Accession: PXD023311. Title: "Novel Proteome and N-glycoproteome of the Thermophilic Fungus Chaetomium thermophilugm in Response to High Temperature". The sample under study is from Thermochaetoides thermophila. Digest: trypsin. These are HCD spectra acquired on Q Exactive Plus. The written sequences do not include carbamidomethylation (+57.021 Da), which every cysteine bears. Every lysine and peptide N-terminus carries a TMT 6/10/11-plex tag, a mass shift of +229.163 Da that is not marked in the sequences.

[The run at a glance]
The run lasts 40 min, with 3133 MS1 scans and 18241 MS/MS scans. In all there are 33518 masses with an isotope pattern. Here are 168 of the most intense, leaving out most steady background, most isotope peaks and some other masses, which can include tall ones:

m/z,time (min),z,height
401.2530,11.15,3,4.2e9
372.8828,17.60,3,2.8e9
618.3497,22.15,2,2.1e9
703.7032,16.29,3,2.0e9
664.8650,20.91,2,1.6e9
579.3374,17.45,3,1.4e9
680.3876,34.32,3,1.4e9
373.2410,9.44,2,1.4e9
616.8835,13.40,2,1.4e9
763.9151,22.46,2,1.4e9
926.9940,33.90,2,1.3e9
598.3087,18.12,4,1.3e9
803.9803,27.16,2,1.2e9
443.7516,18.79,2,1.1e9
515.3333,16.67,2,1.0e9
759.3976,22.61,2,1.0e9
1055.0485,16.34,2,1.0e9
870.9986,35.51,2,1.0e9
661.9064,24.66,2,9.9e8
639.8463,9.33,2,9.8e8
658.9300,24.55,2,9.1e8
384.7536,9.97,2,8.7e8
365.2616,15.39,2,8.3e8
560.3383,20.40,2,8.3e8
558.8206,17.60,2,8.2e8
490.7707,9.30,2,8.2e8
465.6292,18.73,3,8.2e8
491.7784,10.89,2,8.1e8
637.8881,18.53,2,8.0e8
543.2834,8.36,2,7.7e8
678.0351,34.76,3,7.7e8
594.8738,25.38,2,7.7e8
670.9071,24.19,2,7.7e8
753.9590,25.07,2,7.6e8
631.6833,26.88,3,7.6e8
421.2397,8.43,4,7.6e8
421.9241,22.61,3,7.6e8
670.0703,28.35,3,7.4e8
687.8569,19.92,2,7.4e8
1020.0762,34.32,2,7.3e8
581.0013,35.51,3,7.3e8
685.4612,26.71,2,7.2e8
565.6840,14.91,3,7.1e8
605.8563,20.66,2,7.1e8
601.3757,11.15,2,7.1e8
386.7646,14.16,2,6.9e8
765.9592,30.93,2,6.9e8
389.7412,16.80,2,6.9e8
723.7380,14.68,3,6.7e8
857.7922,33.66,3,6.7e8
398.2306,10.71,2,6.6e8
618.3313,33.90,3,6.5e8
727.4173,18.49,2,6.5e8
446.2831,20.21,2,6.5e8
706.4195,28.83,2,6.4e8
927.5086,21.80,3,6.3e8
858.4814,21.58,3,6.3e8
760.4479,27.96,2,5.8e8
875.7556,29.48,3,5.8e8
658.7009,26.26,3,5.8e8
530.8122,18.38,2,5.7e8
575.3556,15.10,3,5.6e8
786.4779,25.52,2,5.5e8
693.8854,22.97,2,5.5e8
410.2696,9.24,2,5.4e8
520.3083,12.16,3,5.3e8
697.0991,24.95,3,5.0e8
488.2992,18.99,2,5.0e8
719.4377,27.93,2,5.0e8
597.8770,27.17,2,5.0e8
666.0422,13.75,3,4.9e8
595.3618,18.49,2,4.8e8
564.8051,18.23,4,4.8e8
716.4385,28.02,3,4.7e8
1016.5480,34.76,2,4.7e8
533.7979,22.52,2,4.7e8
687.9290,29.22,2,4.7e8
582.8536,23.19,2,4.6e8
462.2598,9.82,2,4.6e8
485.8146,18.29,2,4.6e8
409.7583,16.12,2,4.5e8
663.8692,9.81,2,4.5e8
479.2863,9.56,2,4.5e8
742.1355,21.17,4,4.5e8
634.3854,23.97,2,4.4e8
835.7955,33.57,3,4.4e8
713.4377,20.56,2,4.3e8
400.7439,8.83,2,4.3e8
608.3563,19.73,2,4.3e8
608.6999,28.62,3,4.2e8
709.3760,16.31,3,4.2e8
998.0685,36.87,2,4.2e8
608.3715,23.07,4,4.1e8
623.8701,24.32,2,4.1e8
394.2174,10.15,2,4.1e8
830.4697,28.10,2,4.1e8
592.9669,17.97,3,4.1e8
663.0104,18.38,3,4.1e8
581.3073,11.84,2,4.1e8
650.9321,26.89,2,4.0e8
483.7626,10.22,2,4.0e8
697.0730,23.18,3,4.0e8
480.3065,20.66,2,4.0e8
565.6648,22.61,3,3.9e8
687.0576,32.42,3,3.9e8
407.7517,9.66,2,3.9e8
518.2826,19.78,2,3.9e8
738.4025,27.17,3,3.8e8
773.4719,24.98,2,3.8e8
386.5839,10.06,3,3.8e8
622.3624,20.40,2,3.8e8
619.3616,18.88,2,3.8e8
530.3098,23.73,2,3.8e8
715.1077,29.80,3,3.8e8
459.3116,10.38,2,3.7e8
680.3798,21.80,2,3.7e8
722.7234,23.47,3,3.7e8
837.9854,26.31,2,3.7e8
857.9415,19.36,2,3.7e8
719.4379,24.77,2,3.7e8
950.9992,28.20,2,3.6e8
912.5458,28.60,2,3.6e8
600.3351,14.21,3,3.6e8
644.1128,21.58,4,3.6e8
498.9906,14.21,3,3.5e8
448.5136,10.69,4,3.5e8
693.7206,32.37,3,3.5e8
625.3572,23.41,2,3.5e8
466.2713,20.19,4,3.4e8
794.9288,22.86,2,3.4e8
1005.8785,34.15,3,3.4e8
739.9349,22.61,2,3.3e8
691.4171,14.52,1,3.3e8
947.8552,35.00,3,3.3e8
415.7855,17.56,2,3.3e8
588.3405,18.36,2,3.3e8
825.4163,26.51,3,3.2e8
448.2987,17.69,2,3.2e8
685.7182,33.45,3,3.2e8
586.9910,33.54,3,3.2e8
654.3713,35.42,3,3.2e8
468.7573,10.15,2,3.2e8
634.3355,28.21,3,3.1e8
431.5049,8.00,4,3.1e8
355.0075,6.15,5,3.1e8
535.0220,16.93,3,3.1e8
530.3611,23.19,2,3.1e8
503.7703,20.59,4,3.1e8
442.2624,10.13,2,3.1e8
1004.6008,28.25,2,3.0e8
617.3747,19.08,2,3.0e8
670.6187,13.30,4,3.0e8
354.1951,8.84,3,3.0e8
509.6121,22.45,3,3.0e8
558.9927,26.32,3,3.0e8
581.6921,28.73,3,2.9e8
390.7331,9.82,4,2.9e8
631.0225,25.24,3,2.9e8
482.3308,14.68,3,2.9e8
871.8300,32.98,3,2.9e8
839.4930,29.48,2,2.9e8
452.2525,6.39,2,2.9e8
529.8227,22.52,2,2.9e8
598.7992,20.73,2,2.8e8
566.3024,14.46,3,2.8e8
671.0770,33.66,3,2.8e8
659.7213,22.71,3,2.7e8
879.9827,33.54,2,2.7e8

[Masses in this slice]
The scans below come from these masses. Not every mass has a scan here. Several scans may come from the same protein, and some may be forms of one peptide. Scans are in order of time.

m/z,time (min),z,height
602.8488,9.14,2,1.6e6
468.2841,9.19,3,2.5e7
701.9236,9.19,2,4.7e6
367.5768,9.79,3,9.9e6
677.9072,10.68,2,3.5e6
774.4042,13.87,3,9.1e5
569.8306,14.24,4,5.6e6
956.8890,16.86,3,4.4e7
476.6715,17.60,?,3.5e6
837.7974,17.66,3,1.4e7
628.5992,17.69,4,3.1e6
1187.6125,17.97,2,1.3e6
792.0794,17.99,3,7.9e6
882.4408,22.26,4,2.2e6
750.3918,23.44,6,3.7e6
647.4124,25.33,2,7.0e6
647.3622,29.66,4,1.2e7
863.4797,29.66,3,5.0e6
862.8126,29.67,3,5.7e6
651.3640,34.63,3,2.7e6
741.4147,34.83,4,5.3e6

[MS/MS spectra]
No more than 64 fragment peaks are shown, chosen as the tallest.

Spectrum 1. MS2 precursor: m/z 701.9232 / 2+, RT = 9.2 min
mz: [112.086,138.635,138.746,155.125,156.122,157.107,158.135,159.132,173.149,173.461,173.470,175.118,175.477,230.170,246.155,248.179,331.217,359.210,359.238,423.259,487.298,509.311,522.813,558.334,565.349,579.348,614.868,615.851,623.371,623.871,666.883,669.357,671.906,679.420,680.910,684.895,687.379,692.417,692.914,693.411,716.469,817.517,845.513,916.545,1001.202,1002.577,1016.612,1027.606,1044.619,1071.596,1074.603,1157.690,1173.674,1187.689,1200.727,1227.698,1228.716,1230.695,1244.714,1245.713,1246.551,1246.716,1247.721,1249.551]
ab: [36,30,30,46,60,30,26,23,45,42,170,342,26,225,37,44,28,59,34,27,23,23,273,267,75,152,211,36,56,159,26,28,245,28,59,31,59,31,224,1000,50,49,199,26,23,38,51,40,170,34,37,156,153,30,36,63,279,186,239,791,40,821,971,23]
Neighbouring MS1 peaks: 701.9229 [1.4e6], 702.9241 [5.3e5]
Identified fragments: 175.12 (y1 +R); 246.16 (y2 +A); 359.24 (y3 +L); 487.30 (y4 +Q); 558.33 (y5 +A); 687.38 (y6 +E); 359.21 (b1 +E); 716.47 (b2 +K); 845.51 (b3 +E); 916.55 (b4 +A); 1044.62 (b5 +Q); 522.81 (b5^2+); 1157.69 (b6 +L); 579.35 (b6^2+); 1228.72 (b7 +A); 614.87 (b7^2+); 157.11 (y1-H2O); 669.36 (y6-H2O); 1027.61 (y7-NH3); 331.22 (a1); 817.52 (a3); 1016.61 (a5); 1200.73 (a7); 692.91 (parent-H2O^2+); 693.41 (parent-NH3^2+); 112.09 (R-NH3 immonium); 230.17 (tag ion)
Candidate: EKEAQLAR - 99%

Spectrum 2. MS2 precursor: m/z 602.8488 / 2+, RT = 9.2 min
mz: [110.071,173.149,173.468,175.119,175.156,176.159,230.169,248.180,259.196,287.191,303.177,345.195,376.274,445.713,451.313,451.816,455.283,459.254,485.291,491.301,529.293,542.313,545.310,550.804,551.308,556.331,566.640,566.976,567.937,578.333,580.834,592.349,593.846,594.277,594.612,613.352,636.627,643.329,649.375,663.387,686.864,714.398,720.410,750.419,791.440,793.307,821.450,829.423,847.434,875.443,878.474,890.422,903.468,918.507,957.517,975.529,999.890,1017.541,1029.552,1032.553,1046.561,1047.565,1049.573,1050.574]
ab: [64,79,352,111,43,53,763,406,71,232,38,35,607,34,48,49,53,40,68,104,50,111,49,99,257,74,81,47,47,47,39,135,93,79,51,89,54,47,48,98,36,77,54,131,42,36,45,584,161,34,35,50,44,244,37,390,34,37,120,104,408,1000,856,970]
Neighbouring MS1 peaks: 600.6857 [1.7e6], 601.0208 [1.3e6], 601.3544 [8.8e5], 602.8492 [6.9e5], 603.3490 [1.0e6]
Identified fragments: 376.27 (y1 +K); 491.30 (y2 +D); 592.35 (y3 +T); 663.39 (y4 +A); 750.42 (y5 +S); 821.45 (y6 +A); 918.51 (y7 +P); 287.19 (b1 +G); 455.28 (b3 +PA); 542.31 (b4 +S); 613.35 (b5 +A); 714.40 (b6 +T); 829.42 (b7 +D); 259.20 (a1); 593.85 (parent-H2O^2+); 230.17 (tag ion)
Candidate: GPASATDK - 99%

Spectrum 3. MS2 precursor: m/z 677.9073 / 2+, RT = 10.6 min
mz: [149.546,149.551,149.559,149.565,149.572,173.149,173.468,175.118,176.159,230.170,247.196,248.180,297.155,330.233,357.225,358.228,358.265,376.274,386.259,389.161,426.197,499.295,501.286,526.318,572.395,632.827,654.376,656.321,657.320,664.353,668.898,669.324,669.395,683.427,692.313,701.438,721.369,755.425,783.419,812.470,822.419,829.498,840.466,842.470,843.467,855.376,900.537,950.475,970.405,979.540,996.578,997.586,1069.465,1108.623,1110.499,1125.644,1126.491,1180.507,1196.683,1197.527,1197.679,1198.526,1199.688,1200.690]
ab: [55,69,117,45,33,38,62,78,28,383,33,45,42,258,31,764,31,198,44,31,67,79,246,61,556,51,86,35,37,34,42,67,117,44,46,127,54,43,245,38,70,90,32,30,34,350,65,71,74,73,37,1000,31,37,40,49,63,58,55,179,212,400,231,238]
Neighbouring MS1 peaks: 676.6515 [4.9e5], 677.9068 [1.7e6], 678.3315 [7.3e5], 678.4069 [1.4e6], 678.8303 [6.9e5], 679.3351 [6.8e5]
Identified fragments: 376.27 (y1 +K); 572.40 (y3 +PV); 701.44 (y4 +E); 829.50 (y5 +Q); 900.54 (y6 +A); 997.59 (y7 +P); 499.30 (y7^2+); 358.23 (b1 +Q); 526.32 (b3 +PA); 654.38 (b4 +Q); 783.42 (b5 +E); 979.54 (b7 +PV); 358.27 (y1-H2O); 683.43 (y4-H2O); 812.47 (y5-NH3); 330.23 (a1); 755.43 (a5); 668.90 (parent-H2O^2+); 669.40 (parent-NH3^2+); 297.16 (int PAQ); 426.20 (int PAQE); 230.17 (tag ion)
Candidate: QPAQEPVK - 99%

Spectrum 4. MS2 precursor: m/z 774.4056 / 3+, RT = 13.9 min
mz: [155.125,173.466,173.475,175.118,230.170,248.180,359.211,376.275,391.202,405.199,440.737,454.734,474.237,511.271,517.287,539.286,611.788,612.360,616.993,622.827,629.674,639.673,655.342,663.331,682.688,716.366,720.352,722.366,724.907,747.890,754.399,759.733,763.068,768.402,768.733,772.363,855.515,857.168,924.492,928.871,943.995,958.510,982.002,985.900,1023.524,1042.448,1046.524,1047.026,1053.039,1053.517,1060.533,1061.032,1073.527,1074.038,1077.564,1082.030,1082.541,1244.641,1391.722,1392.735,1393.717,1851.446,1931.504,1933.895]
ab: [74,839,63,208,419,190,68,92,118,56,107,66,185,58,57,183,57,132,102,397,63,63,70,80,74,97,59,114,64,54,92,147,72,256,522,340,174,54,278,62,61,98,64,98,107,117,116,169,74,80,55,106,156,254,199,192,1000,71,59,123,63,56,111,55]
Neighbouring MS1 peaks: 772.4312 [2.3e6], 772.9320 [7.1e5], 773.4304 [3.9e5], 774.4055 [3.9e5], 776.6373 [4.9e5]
Identified fragments: 175.12 (y1 +R); 772.36 (y6); 1244.64 (y8 +KD); 622.83 (y8^2+); 924.49 (y11^2+ +MKD); 982.00 (y12^2+ +D); 359.21 (b1 +E); 474.24 (b2 +D); 1077.56 (b5 +MKD); 539.29 (b5^2+); 1023.52 (b11^2+); 1074.04 (b12^2+ +T); 1060.53 (b5-NH3); 768.40 (parent-H2O^3+); 768.73 (parent-NH3^3+); 230.17 (tag ion)
Candidate: EDMKDKDTTYMTR - 99%

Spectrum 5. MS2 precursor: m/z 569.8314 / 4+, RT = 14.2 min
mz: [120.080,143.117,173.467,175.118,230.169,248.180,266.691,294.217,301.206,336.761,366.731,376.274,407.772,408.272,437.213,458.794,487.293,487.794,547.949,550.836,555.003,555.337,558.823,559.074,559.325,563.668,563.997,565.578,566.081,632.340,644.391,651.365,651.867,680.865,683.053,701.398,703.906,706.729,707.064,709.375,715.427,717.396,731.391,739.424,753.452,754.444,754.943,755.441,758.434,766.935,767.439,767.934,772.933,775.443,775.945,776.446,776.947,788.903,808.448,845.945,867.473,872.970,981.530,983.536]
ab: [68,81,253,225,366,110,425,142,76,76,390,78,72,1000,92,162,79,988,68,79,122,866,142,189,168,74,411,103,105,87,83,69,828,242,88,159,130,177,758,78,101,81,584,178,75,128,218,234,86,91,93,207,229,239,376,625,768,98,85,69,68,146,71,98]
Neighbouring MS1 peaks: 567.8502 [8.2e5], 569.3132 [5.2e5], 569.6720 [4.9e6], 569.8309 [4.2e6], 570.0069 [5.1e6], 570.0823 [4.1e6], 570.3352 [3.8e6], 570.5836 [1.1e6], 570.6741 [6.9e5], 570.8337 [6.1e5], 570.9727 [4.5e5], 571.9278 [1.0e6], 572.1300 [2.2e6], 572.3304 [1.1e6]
Identified fragments: 175.12 (y1 +R); 266.69 (y2^2+ +K); 366.73 (y4^2+ +AE); 487.79 (y6^2+ +LE); 632.34 (y9^2+ +SSD); 680.87 (y10^2+ +P); 731.39 (y11^2+ +T); 788.90 (y12^2+ +D); 294.22 (b1^2+ +K); 408.27 (b3^2+ +ID); 458.79 (b4^2+ +T); 550.84 (b6^2+ +PS); 651.87 (b8^2+ +SD); 772.93 (b10^2+ +LE); 808.45 (b11^2+ +A); 872.97 (b12^2+ +E); 701.40 (b13^3+ +K); 644.39 (y3-NH3); 715.43 (y4-NH3); 565.58 (parent-NH3^4+); 230.17 (tag ion)
Candidate: KIDTPSSDLEAEKR - 99%

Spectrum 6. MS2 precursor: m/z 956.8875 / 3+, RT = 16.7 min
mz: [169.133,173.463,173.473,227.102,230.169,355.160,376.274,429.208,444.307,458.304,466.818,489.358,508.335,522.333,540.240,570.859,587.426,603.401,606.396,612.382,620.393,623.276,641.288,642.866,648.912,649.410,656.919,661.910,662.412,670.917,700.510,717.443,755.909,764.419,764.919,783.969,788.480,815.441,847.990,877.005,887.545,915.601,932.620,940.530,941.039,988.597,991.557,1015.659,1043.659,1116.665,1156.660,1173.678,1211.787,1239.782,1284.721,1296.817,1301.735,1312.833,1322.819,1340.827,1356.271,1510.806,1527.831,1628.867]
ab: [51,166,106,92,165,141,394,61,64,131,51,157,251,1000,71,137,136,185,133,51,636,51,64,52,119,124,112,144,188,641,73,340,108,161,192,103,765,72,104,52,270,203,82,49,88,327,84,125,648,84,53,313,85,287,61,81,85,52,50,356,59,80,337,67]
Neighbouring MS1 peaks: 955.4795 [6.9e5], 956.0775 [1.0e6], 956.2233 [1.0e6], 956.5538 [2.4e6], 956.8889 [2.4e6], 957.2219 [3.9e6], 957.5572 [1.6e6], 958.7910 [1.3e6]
Identified fragments: 376.27 (y1 +K); 489.36 (y2 +I); 603.40 (y3 +N); 717.44 (y4 +N); 788.48 (y5 +A); 887.55 (y6 +V); 988.60 (y7 +T); 1116.67 (y8 +Q); 1173.68 (y9 +G); 1301.74 (y10 +Q); 1527.83 (y12 +PE); 764.42 (y12^2+); 1628.87 (y13 +T); 587.43 (b1 +K); 700.51 (b2 +I); 915.60 (b4 +SQ); 458.30 (b4^2+); 1043.66 (b5 +Q); 522.33 (b5^2+); 570.86 (b6^2+ +P); 1239.78 (b7 +V); 620.39 (b7^2+); 1340.83 (b8 +T); 670.92 (b8^2+); 783.97 (b10^2+ +PE); 847.99 (b11^2+ +Q); 940.53 (b13^2+ +GQ); 1156.66 (y9-NH3); 1510.81 (y12-NH3); 755.91 (y12-NH3^2+); 1322.82 (b8-H2O); 661.91 (b8-H2O^2+); 1015.66 (a5); 1211.79 (a7); 1312.83 (a8); 227.10 (int PE); 355.16 (int PEQ); 540.24 (int PEQGQ); 641.29 (int PEQGQT); 230.17 (tag ion); 662.41 (b8-H2O^2+ M+1); 764.92 (y12^2+ M+1); 941.04 (b13^2+ M+1)
Candidate: KISQQPVTPEQGQTVANNIK at M+1 - 99%

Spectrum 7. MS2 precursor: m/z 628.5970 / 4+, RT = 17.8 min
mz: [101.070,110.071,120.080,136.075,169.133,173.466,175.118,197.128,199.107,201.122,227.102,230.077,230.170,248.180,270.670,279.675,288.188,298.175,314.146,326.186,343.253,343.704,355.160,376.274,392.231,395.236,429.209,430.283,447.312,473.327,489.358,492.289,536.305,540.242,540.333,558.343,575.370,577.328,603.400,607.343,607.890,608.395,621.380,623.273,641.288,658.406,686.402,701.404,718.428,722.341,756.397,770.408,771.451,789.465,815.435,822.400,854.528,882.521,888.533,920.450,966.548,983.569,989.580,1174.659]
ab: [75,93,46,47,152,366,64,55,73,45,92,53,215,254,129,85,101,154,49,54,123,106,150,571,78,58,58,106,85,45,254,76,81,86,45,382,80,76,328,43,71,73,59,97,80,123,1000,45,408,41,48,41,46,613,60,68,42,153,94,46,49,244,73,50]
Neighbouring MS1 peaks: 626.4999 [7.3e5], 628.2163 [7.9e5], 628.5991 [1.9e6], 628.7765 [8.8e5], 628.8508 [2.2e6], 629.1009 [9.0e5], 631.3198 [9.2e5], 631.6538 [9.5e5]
Identified fragments: 376.27 (y1 +K); 489.36 (y2 +I); 603.40 (y3 +N); 718.43 (y4 +N(deam)); 789.47 (y5 +A); 395.24 (y5^2+); 888.53 (y6 +V); 989.58 (y7 +T); 1174.66 (y9 +GQ); 815.44 (y13^2+); 343.25 (b1 +I); 430.28 (b2 +S); 558.34 (b3 +Q); 686.40 (b4 +Q); 882.52 (b6 +PV); 983.57 (b7 +T); 701.40 (y4-NH3); 756.40 (y12-NH3^2+); 540.33 (b3-H2O); 966.55 (b7-NH3); 658.41 (a4); 854.53 (a6); 169.13 (int PV-CO); 197.13 (int PV); 199.11 (int TP); 201.12 (int VT); 227.10 (int PE); 230.08 (int N(deam)N); 298.18 (int PVT); 314.15 (int QGQ); 355.16 (int PEQ); 540.24 (int PEQGQ); 641.29 (int PEQGQT); 101.07 (Q immonium); 230.17 (tag ion)
Candidate: ISQQPVTPEQGQTVAN(deam)NIK - 98%

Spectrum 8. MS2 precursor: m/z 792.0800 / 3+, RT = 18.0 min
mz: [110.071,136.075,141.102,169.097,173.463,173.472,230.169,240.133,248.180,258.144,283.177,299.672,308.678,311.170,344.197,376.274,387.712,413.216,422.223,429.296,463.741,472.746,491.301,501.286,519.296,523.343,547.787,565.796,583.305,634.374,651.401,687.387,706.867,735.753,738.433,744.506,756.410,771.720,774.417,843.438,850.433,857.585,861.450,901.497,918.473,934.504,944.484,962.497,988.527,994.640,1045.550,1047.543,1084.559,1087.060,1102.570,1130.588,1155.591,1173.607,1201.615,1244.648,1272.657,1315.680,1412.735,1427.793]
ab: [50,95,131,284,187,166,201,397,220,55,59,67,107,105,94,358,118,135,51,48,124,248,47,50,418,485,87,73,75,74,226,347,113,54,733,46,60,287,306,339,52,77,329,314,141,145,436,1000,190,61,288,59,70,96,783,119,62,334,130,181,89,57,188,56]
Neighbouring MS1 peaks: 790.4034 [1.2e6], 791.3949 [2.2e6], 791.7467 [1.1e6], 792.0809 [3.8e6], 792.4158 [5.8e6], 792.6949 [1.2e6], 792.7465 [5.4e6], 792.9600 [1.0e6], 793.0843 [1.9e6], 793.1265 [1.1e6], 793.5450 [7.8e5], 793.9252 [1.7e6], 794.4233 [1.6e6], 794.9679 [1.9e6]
Identified fragments: 376.27 (y1 +K); 523.34 (y2 +F); 651.40 (y3 +Q); 738.43 (y4 +S); 901.50 (y5 +Y); 988.53 (y6 +S); 1045.55 (y7 +G); 1102.57 (y8 +G); 1173.61 (y9 +A); 1244.65 (y10 +A); 1315.68 (y11 +A); 1412.74 (y12 +P); 706.87 (y12^2+); 519.30 (b3 +TST); 687.39 (b5 +PA); 774.42 (b6 +S); 861.45 (b7 +S); 962.50 (b8 +T); 1130.59 (b10 +PA); 1201.62 (b11 +A); 1272.66 (b12 +A); 634.37 (y3-NH3); 1084.56 (y8-H2O); 1155.59 (y9-H2O); 501.29 (b3-H2O); 756.41 (b6-H2O); 843.44 (b7-H2O); 944.48 (b8-H2O); 491.30 (a3); 934.50 (a8); 141.10 (int PA-CO); 169.10 (int PA); 240.13 (int PAA); 311.17 (int PAAA); 136.08 (Y immonium); 230.17 (tag ion)
Candidate: TSTPASSTPAAAGGSYSQFK - 99%

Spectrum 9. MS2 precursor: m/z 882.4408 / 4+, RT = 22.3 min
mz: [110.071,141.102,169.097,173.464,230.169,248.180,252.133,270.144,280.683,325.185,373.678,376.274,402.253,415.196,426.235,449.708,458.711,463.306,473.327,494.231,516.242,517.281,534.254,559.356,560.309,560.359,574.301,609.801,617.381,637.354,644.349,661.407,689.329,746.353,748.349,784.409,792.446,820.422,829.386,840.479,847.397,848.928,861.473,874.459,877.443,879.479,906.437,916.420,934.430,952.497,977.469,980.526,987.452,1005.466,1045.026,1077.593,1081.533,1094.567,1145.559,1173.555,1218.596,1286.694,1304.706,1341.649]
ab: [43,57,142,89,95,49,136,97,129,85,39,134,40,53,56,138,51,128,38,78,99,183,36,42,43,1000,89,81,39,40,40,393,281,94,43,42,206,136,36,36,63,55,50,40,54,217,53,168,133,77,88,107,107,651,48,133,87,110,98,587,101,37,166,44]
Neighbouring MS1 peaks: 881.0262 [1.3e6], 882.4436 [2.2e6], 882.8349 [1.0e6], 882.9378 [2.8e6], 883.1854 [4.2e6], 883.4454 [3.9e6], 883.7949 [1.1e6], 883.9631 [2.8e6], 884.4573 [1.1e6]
Identified fragments: 376.27 (y1 +K); 463.31 (y2 +S); 560.36 (y3 +P); 280.68 (y3^2+); 661.41 (y4 +T); 792.45 (y5 +M); 879.48 (y6 +S); 980.53 (y7 +T); 1094.57 (y8 +N); 1304.71 (y10 +PL); 402.25 (b2 +TA); 517.28 (b3 +N(deam)); 574.30 (b4 +G); 861.47 (y6-H2O); 1286.69 (y10-H2O); 644.35 (y10-NH3^2+); 829.39 (b7-NH3); 916.42 (b8-NH3); 987.45 (b9-NH3); 141.10 (int AP-CO); 169.10 (int AP); 252.13 (int PAT-H2O); 270.14 (int PAT); 325.19 (int PLN); 426.24 (int NTPL); 534.25 (int PATYT); 230.17 (tag ion)
Candidate: TAN(deam)GNGTSAPAPATYTVDSNTPLNTSMTPSK at M+1 - 90%

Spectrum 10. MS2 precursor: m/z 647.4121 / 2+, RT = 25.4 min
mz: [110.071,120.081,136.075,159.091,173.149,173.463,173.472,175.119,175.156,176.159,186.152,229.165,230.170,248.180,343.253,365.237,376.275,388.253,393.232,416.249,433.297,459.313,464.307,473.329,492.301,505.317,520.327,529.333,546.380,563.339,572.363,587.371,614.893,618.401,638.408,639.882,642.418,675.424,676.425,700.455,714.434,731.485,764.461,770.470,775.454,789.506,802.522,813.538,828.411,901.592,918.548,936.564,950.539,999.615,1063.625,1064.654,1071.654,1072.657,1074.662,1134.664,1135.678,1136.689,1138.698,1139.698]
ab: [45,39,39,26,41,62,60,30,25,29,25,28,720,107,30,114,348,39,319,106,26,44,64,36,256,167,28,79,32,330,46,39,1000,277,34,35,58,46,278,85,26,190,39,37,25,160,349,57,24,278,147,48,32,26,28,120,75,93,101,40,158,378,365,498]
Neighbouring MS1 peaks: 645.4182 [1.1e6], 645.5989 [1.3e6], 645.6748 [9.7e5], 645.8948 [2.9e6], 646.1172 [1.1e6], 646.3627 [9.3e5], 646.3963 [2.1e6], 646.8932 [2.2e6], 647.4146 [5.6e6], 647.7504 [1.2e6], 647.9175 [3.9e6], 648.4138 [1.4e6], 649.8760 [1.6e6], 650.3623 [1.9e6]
Identified fragments: 376.28 (y1 +K); 505.32 (y2 +E); 618.40 (y3 +L); 731.49 (y4 +I); 802.52 (y5 +A); 901.59 (y6 +V); 393.23 (b1 +Y); 492.30 (b2 +V); 563.34 (b3 +A); 676.43 (b4 +I); 789.51 (b5 +L); 918.55 (b6 +E); 365.24 (a1); 464.31 (a2); 638.41 (parent-H2O^2+); 136.08 (Y immonium); 230.17 (tag ion)
Candidate: YVAILEK - 99%

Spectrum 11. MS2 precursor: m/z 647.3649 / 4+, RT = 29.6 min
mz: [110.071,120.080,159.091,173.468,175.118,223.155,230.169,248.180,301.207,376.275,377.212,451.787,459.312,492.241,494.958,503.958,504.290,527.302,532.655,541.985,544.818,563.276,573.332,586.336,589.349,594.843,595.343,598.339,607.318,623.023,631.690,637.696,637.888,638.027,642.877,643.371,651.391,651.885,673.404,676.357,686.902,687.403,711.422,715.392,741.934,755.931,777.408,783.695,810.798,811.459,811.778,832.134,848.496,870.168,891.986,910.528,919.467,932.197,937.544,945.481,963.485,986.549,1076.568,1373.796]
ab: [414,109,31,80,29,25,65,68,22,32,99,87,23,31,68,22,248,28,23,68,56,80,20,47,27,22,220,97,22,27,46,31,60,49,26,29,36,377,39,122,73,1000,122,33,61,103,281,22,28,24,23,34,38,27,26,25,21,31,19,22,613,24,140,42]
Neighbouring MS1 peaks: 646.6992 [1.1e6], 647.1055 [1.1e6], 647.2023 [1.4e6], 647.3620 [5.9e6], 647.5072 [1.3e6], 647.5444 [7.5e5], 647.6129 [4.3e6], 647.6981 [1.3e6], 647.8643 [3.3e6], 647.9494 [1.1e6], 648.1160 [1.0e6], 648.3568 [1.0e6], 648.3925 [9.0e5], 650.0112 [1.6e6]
Identified fragments: 175.12 (y1 +R); 377.21 (y3 +TT); 492.24 (y4 +D); 563.28 (y5 +A); 676.36 (y6 +L); 777.41 (y7 +T); 963.49 (y8 +W); 1076.57 (y9 +I); 607.32 (y10^2+ +H); 451.79 (b4^2+); 544.82 (b6^2+ +GE); 595.34 (b7^2+ +T); 651.89 (b8^2+ +L); 1373.80 (b9 +A); 687.40 (b9^2+); 755.93 (b10^2+ +H); 504.29 (b10^3+); 541.99 (b11^3+ +I); 637.70 (b13^3+ +WT); 945.48 (y8-H2O); 586.34 (b7-H2O^2+); 642.88 (b8-H2O^2+); 643.37 (b8-NH3^2+); 110.07 (H immonium); 159.09 (W immonium); 230.17 (tag ion); 638.03 (b13^3+ M+1)
Candidate: SKLDGETLAHIWTLADTTR - 90%

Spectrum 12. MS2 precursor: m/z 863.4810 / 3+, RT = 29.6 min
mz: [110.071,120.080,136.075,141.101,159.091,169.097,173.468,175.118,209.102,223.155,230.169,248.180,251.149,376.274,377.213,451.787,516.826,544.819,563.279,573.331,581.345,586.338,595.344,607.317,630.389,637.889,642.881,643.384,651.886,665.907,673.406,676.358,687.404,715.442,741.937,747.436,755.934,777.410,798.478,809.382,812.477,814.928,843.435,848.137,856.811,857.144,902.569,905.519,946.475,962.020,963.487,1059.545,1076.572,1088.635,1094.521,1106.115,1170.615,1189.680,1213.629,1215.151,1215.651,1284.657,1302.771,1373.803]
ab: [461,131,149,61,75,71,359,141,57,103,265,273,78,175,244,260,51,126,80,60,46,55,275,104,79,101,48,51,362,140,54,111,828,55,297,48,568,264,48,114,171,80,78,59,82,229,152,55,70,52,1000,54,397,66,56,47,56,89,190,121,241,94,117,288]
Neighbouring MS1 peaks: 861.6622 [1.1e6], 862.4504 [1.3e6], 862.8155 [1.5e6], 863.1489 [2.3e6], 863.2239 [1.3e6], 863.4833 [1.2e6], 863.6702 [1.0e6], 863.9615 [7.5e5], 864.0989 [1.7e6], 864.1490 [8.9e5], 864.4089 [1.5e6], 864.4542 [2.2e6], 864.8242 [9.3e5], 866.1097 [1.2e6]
Identified fragments: 175.12 (y1 +R); 377.21 (y3 +TT); 563.28 (y5 +AD); 676.36 (y6 +L); 777.41 (y7 +T); 963.49 (y8 +W); 1076.57 (y9 +I); 1213.63 (y10 +H); 607.32 (y10^2+); 1284.66 (y11 +A); 902.57 (b4); 451.79 (b4^2+); 1088.64 (b6 +GE); 544.82 (b6^2+); 1189.68 (b7 +T); 595.34 (b7^2+); 1302.77 (b8 +L); 651.89 (b8^2+); 1373.80 (b9 +A); 687.40 (b9^2+); 755.93 (b10^2+ +H); 812.48 (b11^2+ +I); 905.52 (b12^2+ +W); 1059.55 (y9-NH3); 586.34 (b7-H2O^2+); 642.88 (b8-H2O^2+); 856.81 (parent-H2O^3+); 857.14 (parent-NH3^3+); 209.10 (int AH); 223.16 (int HI-CO); 251.15 (int HI); 110.07 (H immonium); 159.09 (W immonium); 230.17 (tag ion); 643.38 (b8-H2O^2+ M+1)
Candidate: SKLDGETLAHIWTLADTTR at M+2 - 99%

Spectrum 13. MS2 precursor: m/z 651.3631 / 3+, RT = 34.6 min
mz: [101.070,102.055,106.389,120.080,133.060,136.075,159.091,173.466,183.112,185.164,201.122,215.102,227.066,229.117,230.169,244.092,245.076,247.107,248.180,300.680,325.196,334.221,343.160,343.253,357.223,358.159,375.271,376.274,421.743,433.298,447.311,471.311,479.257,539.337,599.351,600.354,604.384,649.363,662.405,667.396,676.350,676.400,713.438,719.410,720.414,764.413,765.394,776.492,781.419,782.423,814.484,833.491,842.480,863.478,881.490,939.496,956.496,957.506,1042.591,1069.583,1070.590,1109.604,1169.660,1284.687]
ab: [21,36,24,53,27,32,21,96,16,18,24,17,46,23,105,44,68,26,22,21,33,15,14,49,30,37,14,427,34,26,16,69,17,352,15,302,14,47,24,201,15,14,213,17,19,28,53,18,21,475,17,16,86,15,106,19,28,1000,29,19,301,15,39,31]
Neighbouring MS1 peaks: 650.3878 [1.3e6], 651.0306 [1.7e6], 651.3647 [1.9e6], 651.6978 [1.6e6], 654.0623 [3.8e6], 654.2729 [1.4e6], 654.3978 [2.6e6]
Identified fragments: 376.27 (y1 +K); 539.34 (y2 +Y); 667.40 (y3 +Q); 782.42 (y4 +D); 881.49 (y5 +V); 1109.60 (y7 +DL); 343.25 (b1 +I); 471.31 (b2 +Q); 600.35 (b3 +E); 713.44 (b4 +L); 842.48 (b5 +E); 957.51 (b6 +D); 1070.59 (b7 +L); 1169.66 (b8 +V); 1284.69 (b9 +D); 764.41 (y4-H2O); 765.39 (y4-NH3); 863.48 (y5-H2O); 939.50 (b6-H2O); 814.48 (a5); 1042.59 (a7); 201.12 (int DL-CO); 215.10 (int VD); 227.07 (int ED-H2O); 229.12 (int DL); 244.09 (int DQ); 245.08 (int ED); 343.16 (int VDQ); 358.16 (int LED); 101.07 (Q immonium); 102.06 (E immonium); 136.08 (Y immonium); 230.17 (tag ion)
Candidate: IQELEDLVDQYK at M+1 - 99%

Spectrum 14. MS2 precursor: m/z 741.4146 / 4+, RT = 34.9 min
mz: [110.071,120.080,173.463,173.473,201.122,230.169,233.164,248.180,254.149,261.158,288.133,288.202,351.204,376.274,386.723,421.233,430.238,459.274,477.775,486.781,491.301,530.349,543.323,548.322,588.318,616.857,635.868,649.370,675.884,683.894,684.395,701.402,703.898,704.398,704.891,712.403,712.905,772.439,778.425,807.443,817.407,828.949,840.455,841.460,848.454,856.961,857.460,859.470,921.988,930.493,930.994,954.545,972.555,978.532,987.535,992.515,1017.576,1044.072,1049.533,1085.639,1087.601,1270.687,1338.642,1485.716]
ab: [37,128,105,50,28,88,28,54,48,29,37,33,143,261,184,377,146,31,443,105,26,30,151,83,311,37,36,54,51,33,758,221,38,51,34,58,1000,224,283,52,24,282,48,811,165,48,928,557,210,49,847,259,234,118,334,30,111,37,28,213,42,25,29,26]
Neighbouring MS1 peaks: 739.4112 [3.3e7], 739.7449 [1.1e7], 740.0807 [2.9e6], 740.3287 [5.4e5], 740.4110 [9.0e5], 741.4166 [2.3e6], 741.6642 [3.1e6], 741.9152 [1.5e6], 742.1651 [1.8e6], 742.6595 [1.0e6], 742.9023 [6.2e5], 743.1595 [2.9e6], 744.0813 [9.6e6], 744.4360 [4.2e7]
Identified fragments: 376.27 (y1 +K); 491.30 (y2 +D); 548.32 (y3 +G); 649.37 (y4 +T); 807.44 (y6 +SA); 1017.58 (y8 +PL); 635.87 (y10^2+ +PR); 684.40 (y11^2+ +P); 712.91 (y12^2+ +G); 459.27 (b3 +SAA); 588.32 (b4 +E); 701.40 (b5 +L); 772.44 (b6 +A); 859.47 (b7 +S); 972.56 (b8 +I); 1085.64 (b9 +L); 675.88 (y11-NH3^2+); 703.90 (y12-H2O^2+); 704.40 (y12-NH3^2+); 841.46 (b7-H2O); 954.55 (b8-H2O); 201.12 (int SI); 233.16 (int LF-CO); 261.16 (int LF); 120.08 (F immonium); 230.17 (tag ion)
Candidate: SAAELASILFGTM(ox)GPPRPLSATGDK at M+1 - 90%

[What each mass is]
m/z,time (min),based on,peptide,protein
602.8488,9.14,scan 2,GPASATDK,Striatin N-terminal domain-containing protein (G0RYQ9)
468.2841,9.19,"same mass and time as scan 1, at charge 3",EKEAQLAR,Actin cytoskeleton-regulatory complex protein PAN1 (G0S4R3)
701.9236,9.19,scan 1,EKEAQLAR,Actin cytoskeleton-regulatory complex protein PAN1 (G0S4R3)
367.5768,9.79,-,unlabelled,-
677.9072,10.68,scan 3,QPAQEPVK,Actin cytoskeleton-regulatory complex protein PAN1 (G0S4R3)
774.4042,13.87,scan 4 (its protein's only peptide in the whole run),EDMKDKDTTYMTR,Putative N-acetylglucosaminyl-phosphatidylinositol protein (G0S290) (rests on one peptide)
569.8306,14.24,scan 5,KIDTPSSDLEAEKR,Actin cytoskeleton-regulatory complex protein PAN1 (G0S4R3)
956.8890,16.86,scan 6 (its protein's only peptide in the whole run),KISQQPVTPEQGQTVANNIK at M+1,GTP-binding protein rho1-like protein (G0S1H8) (rests on one peptide)
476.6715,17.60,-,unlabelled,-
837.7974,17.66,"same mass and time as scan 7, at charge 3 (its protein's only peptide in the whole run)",ISQQPVTPEQGQTVAN(deam)NIK,GTP-binding protein rho1-like protein (G0S1H8) (rests on one peptide)
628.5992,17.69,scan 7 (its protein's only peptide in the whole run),ISQQPVTPEQGQTVAN(deam)NIK,GTP-binding protein rho1-like protein (G0S1H8) (rests on one peptide)
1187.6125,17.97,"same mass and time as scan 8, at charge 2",TSTPASSTPAAAGGSYSQFK,Actin cytoskeleton-regulatory complex protein PAN1 (G0S4R3)
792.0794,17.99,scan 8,TSTPASSTPAAAGGSYSQFK,Actin cytoskeleton-regulatory complex protein PAN1 (G0S4R3)
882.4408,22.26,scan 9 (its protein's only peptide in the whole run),TAN(deam)GNGTSAPAPATYTVDSNTPLNTSMTPSK at M+1,Arginase (G0SB67) (rests on one peptide)
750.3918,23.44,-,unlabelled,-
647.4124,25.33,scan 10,YVAILEK,Striatin N-terminal domain-containing protein (G0RYQ9)
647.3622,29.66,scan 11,SKLDGETLAHIWTLADTTR,Actin cytoskeleton-regulatory complex protein PAN1 (G0S4R3)
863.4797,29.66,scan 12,SKLDGETLAHIWTLADTTR at M+2,Actin cytoskeleton-regulatory complex protein PAN1 (G0S4R3)
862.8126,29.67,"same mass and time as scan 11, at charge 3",SKLDGETLAHIWTLADTTR,Actin cytoskeleton-regulatory complex protein PAN1 (G0S4R3)
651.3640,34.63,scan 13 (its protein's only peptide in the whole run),IQELEDLVDQYK at M+1,Spindle assembly checkpoint component MAD1 (G0S7K4) (rests on one peptide)
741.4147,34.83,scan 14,SAAELASILFGTM(ox)GPPRPLSATGDK at M+1,Actin cytoskeleton-regulatory complex protein PAN1 (G0S4R3)

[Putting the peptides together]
- Scans 1, 3, 5, 8, 11, 12 and 14: 6 peptides of Actin cytoskeleton-regulatory complex protein PAN1 (CTHT_0023240, G0S4R3, Chaetomium thermophilum). These scans cover residues 208-226, 776-789, 878-885, 903-922, 1118-1125 and 1312-1336 of its 1466 residues.
- Scans 2 and 10: 2 peptides of Striatin N-terminal domain-containing protein (CTHT_0007560, G0RYQ9, Chaetomium thermophilum). These scans cover residues 87-93 and 316-323 of its 835 residues.
- Scans 6 and 7: 2 peptides of GTP-binding protein rho1-like protein (CTHT_0013650, G0S1H8, Chaetomium thermophilum). These scans cover residues 134-153 of its 194 residues.